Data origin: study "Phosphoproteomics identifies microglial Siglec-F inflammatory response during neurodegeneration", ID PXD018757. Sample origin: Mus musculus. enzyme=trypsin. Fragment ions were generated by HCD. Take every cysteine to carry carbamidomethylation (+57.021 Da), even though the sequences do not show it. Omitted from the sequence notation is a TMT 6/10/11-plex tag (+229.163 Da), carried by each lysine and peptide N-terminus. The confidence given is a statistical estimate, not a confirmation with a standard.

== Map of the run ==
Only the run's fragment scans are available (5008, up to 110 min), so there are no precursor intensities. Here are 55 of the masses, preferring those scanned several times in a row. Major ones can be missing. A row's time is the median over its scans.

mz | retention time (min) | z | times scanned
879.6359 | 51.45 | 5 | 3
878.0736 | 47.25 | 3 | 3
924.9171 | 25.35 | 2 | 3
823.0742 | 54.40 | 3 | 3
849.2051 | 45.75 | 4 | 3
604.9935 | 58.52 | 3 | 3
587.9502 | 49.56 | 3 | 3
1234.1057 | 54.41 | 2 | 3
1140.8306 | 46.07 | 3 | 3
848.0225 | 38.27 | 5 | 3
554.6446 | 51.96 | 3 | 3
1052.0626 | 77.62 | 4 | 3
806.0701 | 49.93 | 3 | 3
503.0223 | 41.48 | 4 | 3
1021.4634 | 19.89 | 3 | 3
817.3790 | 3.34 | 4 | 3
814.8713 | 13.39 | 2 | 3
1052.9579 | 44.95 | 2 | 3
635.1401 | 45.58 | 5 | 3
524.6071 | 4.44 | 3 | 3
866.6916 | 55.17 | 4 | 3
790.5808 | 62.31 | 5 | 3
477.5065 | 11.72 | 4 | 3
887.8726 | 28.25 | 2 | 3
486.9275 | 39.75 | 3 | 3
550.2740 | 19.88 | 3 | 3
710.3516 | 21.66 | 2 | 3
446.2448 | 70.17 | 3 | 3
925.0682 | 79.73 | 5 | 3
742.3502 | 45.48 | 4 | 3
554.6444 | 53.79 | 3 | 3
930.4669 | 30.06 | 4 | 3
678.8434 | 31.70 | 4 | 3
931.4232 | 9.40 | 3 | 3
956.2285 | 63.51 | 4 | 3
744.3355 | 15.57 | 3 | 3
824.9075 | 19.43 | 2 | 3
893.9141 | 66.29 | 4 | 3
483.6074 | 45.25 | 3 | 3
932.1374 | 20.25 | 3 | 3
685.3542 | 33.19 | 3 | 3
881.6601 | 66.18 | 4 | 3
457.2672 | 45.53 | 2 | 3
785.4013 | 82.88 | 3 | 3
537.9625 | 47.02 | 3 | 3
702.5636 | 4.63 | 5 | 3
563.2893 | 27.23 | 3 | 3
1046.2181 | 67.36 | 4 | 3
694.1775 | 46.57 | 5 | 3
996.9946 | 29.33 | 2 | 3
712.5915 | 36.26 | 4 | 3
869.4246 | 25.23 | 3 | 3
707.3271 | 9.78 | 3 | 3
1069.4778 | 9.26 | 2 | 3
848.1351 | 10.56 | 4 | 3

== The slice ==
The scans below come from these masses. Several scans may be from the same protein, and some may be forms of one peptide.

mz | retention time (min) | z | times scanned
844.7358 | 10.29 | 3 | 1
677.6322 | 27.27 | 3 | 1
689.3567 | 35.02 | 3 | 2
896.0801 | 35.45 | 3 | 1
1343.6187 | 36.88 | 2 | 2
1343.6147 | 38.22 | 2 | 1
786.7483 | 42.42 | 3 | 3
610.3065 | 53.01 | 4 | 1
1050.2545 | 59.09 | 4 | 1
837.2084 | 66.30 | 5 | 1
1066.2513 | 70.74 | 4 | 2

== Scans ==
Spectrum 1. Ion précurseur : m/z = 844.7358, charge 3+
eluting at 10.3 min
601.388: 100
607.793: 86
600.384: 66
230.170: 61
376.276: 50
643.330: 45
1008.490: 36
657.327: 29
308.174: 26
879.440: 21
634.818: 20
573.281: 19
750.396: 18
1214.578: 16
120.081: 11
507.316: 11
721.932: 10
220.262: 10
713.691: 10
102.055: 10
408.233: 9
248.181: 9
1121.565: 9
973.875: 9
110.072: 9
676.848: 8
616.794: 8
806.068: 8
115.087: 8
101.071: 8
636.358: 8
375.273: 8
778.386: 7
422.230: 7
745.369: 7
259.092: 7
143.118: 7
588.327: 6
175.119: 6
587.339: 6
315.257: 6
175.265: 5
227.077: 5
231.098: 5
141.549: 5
Identified fragments: 607.793 b9-98(2+) | 230.170 whole tag | 376.276 y1 | 1008.490 y6 | 657.327 b10-98(2+) | 308.174 b3(2+) | 879.440 y5 | 573.281 b8(2+) | 750.396 y4 | 1214.578 b9-98 | 507.316 y2 | 102.055 E immonium | 1121.565 y7 | 636.358 y3 | 778.386 b12-98(2+) | 422.230 b5(2+) | 259.092 internal EE | 231.098 internal EE-28
Best candidate: NRDVEMGNS(ph)VIEENEMK (99%)
From: Excitatory amino acid transporter 1 (Slc1a3, P56564)

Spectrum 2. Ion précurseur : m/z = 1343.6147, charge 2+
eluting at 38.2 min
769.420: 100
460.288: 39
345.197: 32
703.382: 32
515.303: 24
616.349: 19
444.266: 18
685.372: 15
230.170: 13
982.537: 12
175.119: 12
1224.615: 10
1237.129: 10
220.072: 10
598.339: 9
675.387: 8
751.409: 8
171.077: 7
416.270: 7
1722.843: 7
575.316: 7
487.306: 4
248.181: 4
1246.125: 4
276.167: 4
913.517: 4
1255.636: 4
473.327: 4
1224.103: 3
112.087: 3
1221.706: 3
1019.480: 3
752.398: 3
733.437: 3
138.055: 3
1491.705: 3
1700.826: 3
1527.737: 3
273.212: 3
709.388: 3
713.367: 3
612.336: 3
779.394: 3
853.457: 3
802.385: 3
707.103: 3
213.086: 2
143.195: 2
Identified fragments: 769.420 y7 | 460.288 y4 | 345.197 b1 | 703.382 b5 | 515.303 b3 | 616.349 b4 | 444.266 b2 | 685.372 b5-18 | 230.170 whole tag | 982.537 b8-98 | 175.119 y1 | 598.339 b4-18 | 675.387 a5 | 751.409 y7-18 | 416.270 a2 | 575.316 y5 | 487.306 a3 | 276.167 y2 | 913.517 b7 | 112.087 R-17 immonium | 752.398 y7-17 | 213.086 internal PD
Best candidate: DVATSPIS(ph)PTENNTT(ph)PPDALTR (75%); else DVATSPIS(ph)PT(ph)ENNTTPPDALTR (10%); else DVATSPISPT(ph)ENNTT(ph)PPDALTR (5%)
From: Serine/threonine-protein kinase PAK 1 (Pak1, O88643)

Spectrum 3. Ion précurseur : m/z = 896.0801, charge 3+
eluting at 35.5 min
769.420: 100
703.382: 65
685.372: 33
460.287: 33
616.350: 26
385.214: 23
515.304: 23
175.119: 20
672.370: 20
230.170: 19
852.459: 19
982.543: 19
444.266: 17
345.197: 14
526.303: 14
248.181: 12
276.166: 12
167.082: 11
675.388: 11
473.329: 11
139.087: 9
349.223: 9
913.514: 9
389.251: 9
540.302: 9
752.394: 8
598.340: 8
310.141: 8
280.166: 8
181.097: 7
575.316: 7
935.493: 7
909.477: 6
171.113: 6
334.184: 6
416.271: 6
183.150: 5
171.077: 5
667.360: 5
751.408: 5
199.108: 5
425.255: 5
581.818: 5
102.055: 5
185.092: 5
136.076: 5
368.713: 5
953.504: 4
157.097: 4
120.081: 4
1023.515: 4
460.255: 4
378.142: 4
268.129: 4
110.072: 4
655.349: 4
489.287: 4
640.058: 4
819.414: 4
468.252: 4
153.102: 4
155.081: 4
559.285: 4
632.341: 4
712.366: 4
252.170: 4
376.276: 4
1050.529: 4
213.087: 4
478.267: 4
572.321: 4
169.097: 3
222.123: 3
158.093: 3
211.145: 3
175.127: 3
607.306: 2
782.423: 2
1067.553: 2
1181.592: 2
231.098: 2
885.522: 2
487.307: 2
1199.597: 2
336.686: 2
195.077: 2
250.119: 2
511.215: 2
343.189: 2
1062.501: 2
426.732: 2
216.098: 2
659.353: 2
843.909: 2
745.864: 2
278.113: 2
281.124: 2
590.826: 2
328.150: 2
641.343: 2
Identified fragments: 769.420 y7 | 703.382 b5 | 685.372 b5-18 | 460.287 y4 | 616.350 b4 | 385.214 y7(2+) | 515.304 b3 | 175.119 y1 | 672.370 y6 | 230.170 whole tag | 852.459 y8-98 | 982.543 b8-98 | 444.266 b2 | 345.197 b1 | 276.166 y2 | 167.082 internal SP-18 | 675.388 a5 | 913.514 b7 | 389.251 y3 | 752.394 y7-17 | 598.340 b4-18 | 310.141 internal PPD | 181.097 internal PT-18 | 575.316 y5 | 171.113 internal VA | 416.271 a2 | 183.150 internal PI-28 | 751.408 y7-18 | 199.108 internal PT | 102.055 E immonium | 185.092 internal SP | 953.504 y9-98 | 157.097 internal SP-28 | 378.142 internal PIS(ph) | 213.087 internal PD | 158.093 y1-17 | 211.145 internal PI | 782.423 b6-18 | 1067.553 y10-98 | 1181.592 y11-98 | 231.098 internal TE | 885.522 a7 | 487.307 a3 | 336.686 y6(2+) | 1062.501 b8-18 | 426.732 y8-98(2+) | 216.098 internal NT | 328.150 internal PTE
Best candidate: DVATSPIS(ph)PTENNTT(ph)PPDALTR (95%)
From: Serine/threonine-protein kinase PAK 1 (Pak1, O88643)

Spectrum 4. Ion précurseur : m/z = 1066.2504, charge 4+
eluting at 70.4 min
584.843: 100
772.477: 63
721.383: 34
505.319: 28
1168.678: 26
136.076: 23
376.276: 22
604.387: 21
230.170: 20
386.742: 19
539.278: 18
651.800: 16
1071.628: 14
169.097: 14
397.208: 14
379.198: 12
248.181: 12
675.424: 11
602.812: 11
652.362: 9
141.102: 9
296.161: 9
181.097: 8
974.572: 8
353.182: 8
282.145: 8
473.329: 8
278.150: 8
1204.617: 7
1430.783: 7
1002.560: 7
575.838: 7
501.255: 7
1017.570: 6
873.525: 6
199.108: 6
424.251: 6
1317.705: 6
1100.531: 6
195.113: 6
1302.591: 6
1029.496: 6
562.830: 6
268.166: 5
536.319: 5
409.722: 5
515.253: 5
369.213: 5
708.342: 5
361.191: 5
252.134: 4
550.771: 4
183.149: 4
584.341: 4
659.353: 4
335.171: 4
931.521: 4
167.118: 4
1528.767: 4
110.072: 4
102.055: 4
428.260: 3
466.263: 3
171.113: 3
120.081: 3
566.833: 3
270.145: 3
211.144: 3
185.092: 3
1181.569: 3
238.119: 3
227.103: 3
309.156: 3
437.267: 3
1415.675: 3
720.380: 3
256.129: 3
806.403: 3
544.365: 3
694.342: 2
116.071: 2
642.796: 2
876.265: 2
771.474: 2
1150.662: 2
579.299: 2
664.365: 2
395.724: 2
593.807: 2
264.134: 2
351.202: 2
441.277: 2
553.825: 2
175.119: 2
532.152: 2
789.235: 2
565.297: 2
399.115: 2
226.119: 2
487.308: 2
Identified fragments: 584.843 y9(2+) | 772.477 y5 | 721.383 b5-98 | 505.319 y2 | 1168.678 y9 | 136.076 Y immonium | 376.276 y1 | 604.387 y3 | 230.170 whole tag | 386.742 y5(2+) | 539.278 b3 | 651.800 b10(2+) | 1071.628 y8 | 169.097 internal PA | 397.208 internal PPTT | 675.424 y4 | 602.812 b10-98(2+) | 652.362 b4 | 141.102 internal PA-28 | 296.161 internal PPT | 181.097 internal PT-18 | 974.572 y7 | 278.150 internal PPT-18 | 1204.617 b10-98 | 1430.783 b12-98 | 1002.560 b8-98 | 575.838 y9-18(2+) | 873.525 y6 | 199.108 internal PT | 424.251 b2 | 1317.705 b11-98 | 1100.531 b8 | 195.113 internal PP | 1302.591 b10 | 1029.496 b7 | 268.166 internal PAV | 536.319 y8(2+) | 409.722 b6-98(2+) | 515.253 b7(2+) | 369.213 internal PLAS | 708.342 b11(2+) | 361.191 b5-98(2+) | 550.771 b8(2+) | 183.149 internal PL-28 | 659.353 b11-98(2+) | 931.521 b7-98 | 167.118 internal PP-28 | 1528.767 b12 | 110.072 H immonium | 102.055 E immonium | 428.260 y6-18(2+) | 466.263 b7-98(2+) | 171.113 internal AV | 270.145 b3(2+) | 211.144 internal PL | 437.267 y6(2+) | 1415.675 b11 | 806.403 b13-98(2+) | 642.796 b10-18(2+) | 1150.662 y9-18 | 565.297 internal PPTTPA | 487.308 y2-18
Best candidate: GHDLS(ph)PLASDILT(ph)NTSGSMDEGDDYLPPTTPAVEK (55%); else GHDLS(ph)PLASDILTNTS(ph)GSMDEGDDYLPPTTPAVEK (10%); else GHDLS(ph)PLASDILTNTSGSMDEGDDY(ph)LPPTTPAVEK (10%); else GHDLS(ph)PLASDILTNTSGS(ph)MDEGDDYLPPTTPAVEK (10%)
From: Microtubule-associated protein 2 (Map2, P20357)

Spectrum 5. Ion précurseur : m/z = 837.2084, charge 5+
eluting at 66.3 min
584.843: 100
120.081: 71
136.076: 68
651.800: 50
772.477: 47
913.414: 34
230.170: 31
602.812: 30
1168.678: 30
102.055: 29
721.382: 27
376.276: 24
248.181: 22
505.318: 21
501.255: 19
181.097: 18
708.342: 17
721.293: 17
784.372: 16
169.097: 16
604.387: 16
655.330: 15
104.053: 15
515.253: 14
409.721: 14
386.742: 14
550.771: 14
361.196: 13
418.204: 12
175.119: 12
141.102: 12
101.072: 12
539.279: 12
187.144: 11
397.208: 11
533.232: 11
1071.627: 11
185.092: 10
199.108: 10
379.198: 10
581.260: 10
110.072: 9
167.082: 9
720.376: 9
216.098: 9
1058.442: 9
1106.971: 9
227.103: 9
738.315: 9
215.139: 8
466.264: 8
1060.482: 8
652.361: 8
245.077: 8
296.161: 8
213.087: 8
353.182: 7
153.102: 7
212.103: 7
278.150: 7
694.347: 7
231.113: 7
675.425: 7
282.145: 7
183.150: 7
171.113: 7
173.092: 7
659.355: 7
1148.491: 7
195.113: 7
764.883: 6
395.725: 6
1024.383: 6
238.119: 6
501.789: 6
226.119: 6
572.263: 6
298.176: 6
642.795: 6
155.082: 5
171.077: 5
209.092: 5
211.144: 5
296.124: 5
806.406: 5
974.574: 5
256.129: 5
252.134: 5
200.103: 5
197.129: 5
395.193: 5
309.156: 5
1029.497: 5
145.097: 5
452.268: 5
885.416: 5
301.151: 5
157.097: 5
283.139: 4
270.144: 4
Identified fragments: 584.843 y9(2+) | 136.076 Y immonium | 651.800 b10(2+) | 772.477 y5 | 230.170 whole tag | 602.812 b10-98(2+) | 1168.678 y9 | 102.055 E immonium | 721.382 b5-98 | 376.276 y1 | 505.318 y2 | 181.097 internal PT-18 | 708.342 b11(2+) | 169.097 internal PA | 604.387 y3 | 104.053 M immonium | 515.253 b7(2+) | 409.721 b6-98(2+) | 386.742 y5(2+) | 550.771 b8(2+) | 361.196 b5-98(2+) | 141.102 internal PA-28 | 539.279 b3 | 187.144 internal LT-28 | 397.208 internal PPTT | 1071.627 y8 | 199.108 internal PT | 110.072 H immonium | 216.098 internal TN | 215.139 internal LT | 466.264 b7-98(2+) | 652.361 b4 | 245.077 internal DE | 296.161 internal PPT | 278.150 internal PPT-18 | 675.425 y4 | 183.150 internal PL-28 | 171.113 internal AV | 659.355 b11-98(2+) | 195.113 internal PP | 764.883 b12(2+) | 642.795 b10-18(2+) | 211.144 internal PL | 806.406 b13-18(2+) | 974.574 y7 | 197.129 internal LT-18 | 1029.497 b7 | 270.144 b3(2+)
Best candidate: GHDLS(ph)PLASDILTNTSGSMDEGDDYLPPTTPAVEK (99%)
From: Microtubule-associated protein 2 (Map2, P20357)

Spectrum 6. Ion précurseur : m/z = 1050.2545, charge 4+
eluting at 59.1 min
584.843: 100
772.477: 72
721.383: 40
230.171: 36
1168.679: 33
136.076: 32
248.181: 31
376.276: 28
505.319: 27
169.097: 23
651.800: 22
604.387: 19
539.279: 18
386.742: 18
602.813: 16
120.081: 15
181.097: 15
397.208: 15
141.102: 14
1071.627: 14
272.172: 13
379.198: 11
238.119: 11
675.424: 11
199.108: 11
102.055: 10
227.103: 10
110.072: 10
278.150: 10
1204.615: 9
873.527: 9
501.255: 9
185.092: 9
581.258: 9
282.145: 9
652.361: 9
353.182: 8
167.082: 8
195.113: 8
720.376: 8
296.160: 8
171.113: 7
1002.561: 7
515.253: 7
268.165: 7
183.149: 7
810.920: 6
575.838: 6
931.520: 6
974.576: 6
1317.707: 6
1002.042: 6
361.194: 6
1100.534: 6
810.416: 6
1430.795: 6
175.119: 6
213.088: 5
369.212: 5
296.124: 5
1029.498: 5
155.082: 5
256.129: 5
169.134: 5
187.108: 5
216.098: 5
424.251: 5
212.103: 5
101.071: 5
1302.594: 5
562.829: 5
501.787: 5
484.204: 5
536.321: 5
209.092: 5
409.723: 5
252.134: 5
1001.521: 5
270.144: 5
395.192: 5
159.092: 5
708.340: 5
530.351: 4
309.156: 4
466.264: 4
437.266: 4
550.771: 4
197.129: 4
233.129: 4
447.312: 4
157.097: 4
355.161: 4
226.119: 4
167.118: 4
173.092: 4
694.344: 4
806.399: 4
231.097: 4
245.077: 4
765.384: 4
Against scan 5, the neutral mass is about 15.98 Da heavier. The peaks in common include that scan's y3, y4, y5, y5(2+), y7, y8, y9 and y9(2+).
Identified fragments: 584.843 y9(2+) | 772.477 y5 | 721.383 b5-98 | 230.171 whole tag | 1168.679 y9 | 136.076 Y immonium | 376.276 y1 | 505.319 y2 | 169.097 internal PA | 651.800 b10(2+) | 604.387 y3 | 539.279 b3 | 386.742 y5(2+) | 602.813 b10-98(2+) | 181.097 internal PT-18 | 397.208 internal PPTT | 141.102 internal PA-28 | 1071.627 y8 | 675.424 y4 | 199.108 internal PT | 102.055 E immonium | 110.072 H immonium | 278.150 internal PPT-18 | 1204.615 b10-98 | 873.527 y6 | 652.361 b4 | 195.113 internal PP | 296.160 internal PPT | 171.113 internal AV | 1002.561 b8-98 | 515.253 b7(2+) | 268.165 internal PAV | 575.838 y9-18(2+) | 931.520 b7-98 | 974.576 y7 | 1317.707 b11-98 | 361.194 b5-98(2+) | 1100.534 b8 | 1430.795 b12-98 | 369.212 internal PLAS | 1029.498 b7 | 216.098 internal TN | 424.251 b2 | 1302.594 b10 | 501.787 b8-98(2+) | 536.321 y8(2+) | 409.723 b6-98(2+) | 270.144 b3(2+) | 708.340 b11(2+) | 466.264 b7-98(2+) | 437.266 y6(2+) | 550.771 b8(2+) | 167.118 internal PP-28 | 806.399 b13-18(2+) | 245.077 internal DE
Best candidate: GHDLS(ph)PLASDILTNTSGSM(ox)DEGDDYLPPTTPAVEK (99%)
From: Microtubule-associated protein 2 (Map2, P20357)

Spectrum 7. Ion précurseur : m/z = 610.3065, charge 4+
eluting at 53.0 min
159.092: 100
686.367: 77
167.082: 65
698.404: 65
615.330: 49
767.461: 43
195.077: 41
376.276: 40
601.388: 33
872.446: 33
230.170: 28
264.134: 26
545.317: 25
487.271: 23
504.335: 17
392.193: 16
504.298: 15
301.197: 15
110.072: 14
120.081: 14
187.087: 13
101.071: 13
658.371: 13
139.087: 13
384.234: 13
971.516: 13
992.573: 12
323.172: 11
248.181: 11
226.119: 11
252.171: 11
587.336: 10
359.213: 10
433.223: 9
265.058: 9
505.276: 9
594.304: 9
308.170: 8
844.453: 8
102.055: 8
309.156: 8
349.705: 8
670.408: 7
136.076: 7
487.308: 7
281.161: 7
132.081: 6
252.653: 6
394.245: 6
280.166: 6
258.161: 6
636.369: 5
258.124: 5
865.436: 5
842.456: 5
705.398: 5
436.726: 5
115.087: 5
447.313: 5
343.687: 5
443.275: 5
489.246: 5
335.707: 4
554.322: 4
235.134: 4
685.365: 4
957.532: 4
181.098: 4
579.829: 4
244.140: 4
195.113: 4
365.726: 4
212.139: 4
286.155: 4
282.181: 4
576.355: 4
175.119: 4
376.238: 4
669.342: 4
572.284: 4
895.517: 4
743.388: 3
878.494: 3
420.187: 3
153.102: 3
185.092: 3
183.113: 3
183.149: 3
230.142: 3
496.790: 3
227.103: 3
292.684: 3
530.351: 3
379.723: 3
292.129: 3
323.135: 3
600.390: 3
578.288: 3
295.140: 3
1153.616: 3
Identified fragments: 159.092 W immonium | 686.367 b4 | 615.330 b3 | 767.461 y5-98 | 376.276 y1 | 601.388 y3 | 872.446 b5 | 230.170 whole tag | 545.317 y8-98(2+) | 487.271 b2 | 504.335 y2 | 301.197 y3(2+) | 101.071 Q immonium | 658.371 a4 | 384.234 y5-98(2+) | 971.516 b6 | 992.573 y7-98 | 323.172 internal PPQ | 226.119 internal PQ | 587.336 a3 | 359.213 b1 | 433.223 y5(2+) | 265.058 internal S(ph)P | 594.304 y8(2+) | 844.453 a5 | 102.055 E immonium | 670.408 y4-98 | 487.308 y2-17 | 258.161 internal WV-28 | 258.124 internal AW | 865.436 y5 | 335.707 y4-98(2+) | 195.113 internal PP | 286.155 internal WV | 669.342 b4-17 | 895.517 y6-98 | 496.790 y7-98(2+) | 292.684 y3-17(2+) | 1153.616 b8-98
Best candidate: EQQAWVIS(ph)PPQPS(ph)PQK (99%)
From: Calmodulin-regulated spectrin-associated protein 2 (Camsap2, Q8C1B1)

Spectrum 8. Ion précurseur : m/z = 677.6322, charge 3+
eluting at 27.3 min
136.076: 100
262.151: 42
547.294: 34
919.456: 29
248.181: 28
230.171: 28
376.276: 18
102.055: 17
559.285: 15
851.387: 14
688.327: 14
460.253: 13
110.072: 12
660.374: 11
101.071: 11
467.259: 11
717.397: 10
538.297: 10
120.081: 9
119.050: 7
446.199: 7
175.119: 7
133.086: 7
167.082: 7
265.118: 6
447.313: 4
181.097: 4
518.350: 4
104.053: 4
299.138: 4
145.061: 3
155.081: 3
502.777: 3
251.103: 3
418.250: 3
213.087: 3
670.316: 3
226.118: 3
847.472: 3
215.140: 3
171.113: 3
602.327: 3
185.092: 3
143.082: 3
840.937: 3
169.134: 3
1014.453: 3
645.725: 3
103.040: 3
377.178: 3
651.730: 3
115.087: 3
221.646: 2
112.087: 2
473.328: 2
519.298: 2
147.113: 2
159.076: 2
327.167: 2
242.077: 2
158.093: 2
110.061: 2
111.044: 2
Identified fragments: 136.076 Y immonium | 262.151 y2 | 547.294 b3 | 919.456 b7 | 230.171 whole tag | 102.055 E immonium | 559.285 y5-98 | 851.387 y7-98 | 688.327 y6-98 | 660.374 b4 | 717.397 b5 | 446.199 y4-98 | 175.119 y1 | 145.061 internal GS | 418.250 b2 | 171.113 internal LG | 1014.453 y8-98 | 377.178 y3 | 112.087 R-17 immonium | 519.298 a3 | 158.093 y1-17
Best candidate: STELGSDYYELS(ph)DSR (99%)
From: Microtubule-associated protein 2 (Map2, P20357)

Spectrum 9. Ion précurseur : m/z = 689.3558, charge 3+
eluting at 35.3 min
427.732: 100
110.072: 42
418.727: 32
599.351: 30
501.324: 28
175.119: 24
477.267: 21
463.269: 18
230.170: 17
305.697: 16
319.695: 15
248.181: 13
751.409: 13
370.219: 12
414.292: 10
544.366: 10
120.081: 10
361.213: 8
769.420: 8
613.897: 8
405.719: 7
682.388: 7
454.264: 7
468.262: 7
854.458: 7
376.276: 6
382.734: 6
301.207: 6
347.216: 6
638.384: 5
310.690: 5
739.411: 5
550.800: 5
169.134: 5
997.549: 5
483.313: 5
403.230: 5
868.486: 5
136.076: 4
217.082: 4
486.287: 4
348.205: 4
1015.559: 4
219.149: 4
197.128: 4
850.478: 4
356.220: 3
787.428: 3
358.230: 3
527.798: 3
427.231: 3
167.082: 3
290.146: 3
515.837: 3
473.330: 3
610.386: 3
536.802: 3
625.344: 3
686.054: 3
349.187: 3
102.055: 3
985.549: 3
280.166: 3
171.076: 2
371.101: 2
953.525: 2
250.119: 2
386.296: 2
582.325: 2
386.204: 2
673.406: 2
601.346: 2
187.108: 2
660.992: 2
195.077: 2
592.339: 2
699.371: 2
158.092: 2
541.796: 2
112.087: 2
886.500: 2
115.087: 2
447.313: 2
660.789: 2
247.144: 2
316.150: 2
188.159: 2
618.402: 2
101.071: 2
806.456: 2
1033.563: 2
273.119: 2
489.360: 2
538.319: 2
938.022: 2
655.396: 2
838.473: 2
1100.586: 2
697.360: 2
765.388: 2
Identified fragments: 427.732 b6(2+) | 110.072 H immonium | 418.727 b6-18(2+) | 599.351 y5 | 501.324 b3 | 175.119 y1 | 477.267 b7(2+) | 230.170 whole tag | 319.695 b4(2+) | 370.219 b5(2+) | 414.292 b2 | 120.081 F immonium | 361.213 b5-18(2+) | 769.420 y7-98 | 682.388 y6-98 | 468.262 b7-18(2+) | 854.458 b6 | 301.207 b1 | 638.384 b4 | 310.690 b4-18(2+) | 550.800 b8(2+) | 169.134 internal PV-28 | 483.313 b3-18 | 403.230 y3 | 868.486 y8-98 | 217.082 internal TD | 1015.559 y9-98 | 219.149 internal VF-28 | 197.128 internal PV | 290.146 y2 | 473.330 a3 | 610.386 a4 | 953.525 b7 | 386.296 a2 | 582.325 y5-17 | 386.204 y3-17 | 187.108 internal VS | 158.092 y1-17 | 541.796 b8-18(2+) | 112.087 R-17 immonium | 247.144 internal VF | 316.150 internal TDV | 273.119 y2-17 | 1100.586 b8
Best candidate: AISHTDVFVST(ph)PVLDR (95%); else AISHTDVFVS(ph)TPVLDR (5%)
From: Protein shisa-6 (Shisa6, Q3UH99)

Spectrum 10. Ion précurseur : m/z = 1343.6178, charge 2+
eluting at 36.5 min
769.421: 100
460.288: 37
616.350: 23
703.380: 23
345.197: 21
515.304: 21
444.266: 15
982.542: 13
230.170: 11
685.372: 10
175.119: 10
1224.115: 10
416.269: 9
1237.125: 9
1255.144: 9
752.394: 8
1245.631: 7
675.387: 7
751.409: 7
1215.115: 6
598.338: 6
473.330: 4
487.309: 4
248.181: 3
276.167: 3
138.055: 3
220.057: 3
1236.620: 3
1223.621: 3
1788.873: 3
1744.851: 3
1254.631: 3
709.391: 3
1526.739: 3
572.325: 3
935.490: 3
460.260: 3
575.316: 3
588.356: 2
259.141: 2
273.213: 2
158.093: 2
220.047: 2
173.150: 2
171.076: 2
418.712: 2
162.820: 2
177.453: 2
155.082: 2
The same neutral mass as scan 3, at another charge. Shared peaks include scan 3's b3, b4, b5, y1, y2, y4, y5 and y7.
Identified fragments: 769.421 y7 | 460.288 y4 | 616.350 b4 | 703.380 b5 | 345.197 b1 | 515.304 b3 | 444.266 b2 | 982.542 b8-98 | 230.170 whole tag | 685.372 b5-18 | 175.119 y1 | 416.269 a2 | 752.394 y7-17 | 675.387 a5 | 751.409 y7-18 | 598.338 b4-18 | 487.309 a3 | 276.167 y2 | 575.316 y5 | 588.356 a4 | 259.141 y2-17 | 158.093 y1-17
Best candidate: DVATSPIS(ph)PTENNTT(ph)PPDALTR (75%); else DVATSPIS(ph)PT(ph)ENNTTPPDALTR (10%); else DVATSPISPT(ph)ENNTT(ph)PPDALTR (5%)
From: Serine/threonine-protein kinase PAK 1 (Pak1, O88643)

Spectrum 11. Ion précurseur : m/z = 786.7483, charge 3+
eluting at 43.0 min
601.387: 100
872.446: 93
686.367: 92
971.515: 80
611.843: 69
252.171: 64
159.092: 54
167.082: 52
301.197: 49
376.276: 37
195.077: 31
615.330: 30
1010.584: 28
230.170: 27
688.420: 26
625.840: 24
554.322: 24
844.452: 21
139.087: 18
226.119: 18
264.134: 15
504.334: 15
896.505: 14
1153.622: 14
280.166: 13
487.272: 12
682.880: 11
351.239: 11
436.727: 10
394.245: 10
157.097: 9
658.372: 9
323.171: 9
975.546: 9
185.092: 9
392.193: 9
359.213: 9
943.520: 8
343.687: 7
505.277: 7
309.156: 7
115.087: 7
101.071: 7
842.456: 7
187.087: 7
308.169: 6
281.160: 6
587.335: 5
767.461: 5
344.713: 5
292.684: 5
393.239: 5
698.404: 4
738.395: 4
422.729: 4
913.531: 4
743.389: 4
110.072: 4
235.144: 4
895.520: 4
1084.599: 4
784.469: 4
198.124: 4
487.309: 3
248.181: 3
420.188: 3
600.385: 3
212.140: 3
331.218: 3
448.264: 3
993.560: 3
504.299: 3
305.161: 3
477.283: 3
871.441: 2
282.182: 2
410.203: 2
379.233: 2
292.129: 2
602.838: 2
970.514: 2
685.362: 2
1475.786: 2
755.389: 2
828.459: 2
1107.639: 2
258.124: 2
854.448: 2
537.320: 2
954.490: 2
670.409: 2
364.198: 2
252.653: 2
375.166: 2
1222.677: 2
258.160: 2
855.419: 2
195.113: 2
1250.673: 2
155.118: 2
Compared with scan 7, this peptide measures about 79.97 Da lighter. Recurring here: scan 7's b3, b4, b5, b6, y1, y2, y3 and y3(2+). Shifted by that mass, divided by the ion's charge: scan 7's y5(2+) to 393.239, y8(2+) to 554.322.
Identified fragments: 601.387 y3 | 872.446 b5 | 686.367 b4 | 971.515 b6 | 159.092 W immonium | 167.082 internal PS-18 | 301.197 y3(2+) | 376.276 y1 | 615.330 b3 | 1010.584 y7 | 230.170 whole tag | 688.420 y4 | 554.322 y8(2+) | 844.452 a5 | 226.119 internal PQ | 504.334 y2 | 896.505 y6-17 | 1153.622 b8-98 | 487.272 b2 | 157.097 internal PS-28 | 658.372 a4 | 323.171 internal PPQ | 185.092 internal PS | 359.213 b1 | 943.520 a6 | 101.071 Q immonium | 587.335 a3 | 767.461 y5-18 | 344.713 y4(2+) | 292.684 y3-17(2+) | 393.239 y5(2+) | 913.531 y6 | 895.520 y6-18 | 1084.599 b7 | 198.124 internal PQ-28 | 487.309 y2-17 | 331.218 a1 | 448.264 y6-18(2+) | 993.560 y7-17 | 410.203 internal PQPS | 685.362 y10-18(2+) | 1475.786 b11-98 | 1107.639 y8 | 258.124 internal AW | 954.490 b6-17 | 670.409 y4-18 | 855.419 b5-17 | 195.113 internal PP | 1250.673 b9-98
Best candidate: EQQAWVIS(ph)PPQPSPQK (99%)
From: Calmodulin-regulated spectrin-associated protein 2 (Camsap2, Q8C1B1)

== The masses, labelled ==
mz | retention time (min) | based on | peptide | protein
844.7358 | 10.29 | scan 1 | NRDVEMGNS(ph)VIEENEMK | Slc1a3
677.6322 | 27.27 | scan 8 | STELGSDYYELS(ph)DSR | Map2
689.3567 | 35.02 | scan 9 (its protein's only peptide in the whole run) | AISHTDVFVST(ph)PVLDR (site uncertain) | Shisa6 (rests on one peptide)
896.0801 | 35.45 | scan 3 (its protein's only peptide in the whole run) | DVATSPIS(ph)PTENNTT(ph)PPDALTR | Pak1 (rests on one peptide)
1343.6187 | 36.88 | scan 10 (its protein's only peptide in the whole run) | DVATSPIS(ph)PTENNTT(ph)PPDALTR (site uncertain) | Pak1 (rests on one peptide)
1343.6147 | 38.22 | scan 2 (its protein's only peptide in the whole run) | DVATSPIS(ph)PTENNTT(ph)PPDALTR (site uncertain) | Pak1 (rests on one peptide)
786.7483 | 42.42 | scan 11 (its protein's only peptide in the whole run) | EQQAWVIS(ph)PPQPSPQK | Camsap2 (rests on one peptide)
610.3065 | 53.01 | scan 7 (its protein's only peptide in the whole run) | EQQAWVIS(ph)PPQPS(ph)PQK | Camsap2 (rests on one peptide)
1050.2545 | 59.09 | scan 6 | GHDLS(ph)PLASDILTNTSGSM(ox)DEGDDYLPPTTPAVEK | Map2
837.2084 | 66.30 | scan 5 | GHDLS(ph)PLASDILTNTSGSMDEGDDYLPPTTPAVEK | Map2
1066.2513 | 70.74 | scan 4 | GHDLS(ph)PLASDILT(ph)NTSGSMDEGDDYLPPTTPAVEK (site uncertain) | Map2

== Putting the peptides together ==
- Scans 4, 5, 6 and 8: 2 peptides of Microtubule-associated protein 2 (Map2, P20357). These scans cover residues 583-597 and 722-756 of its 1828 residues.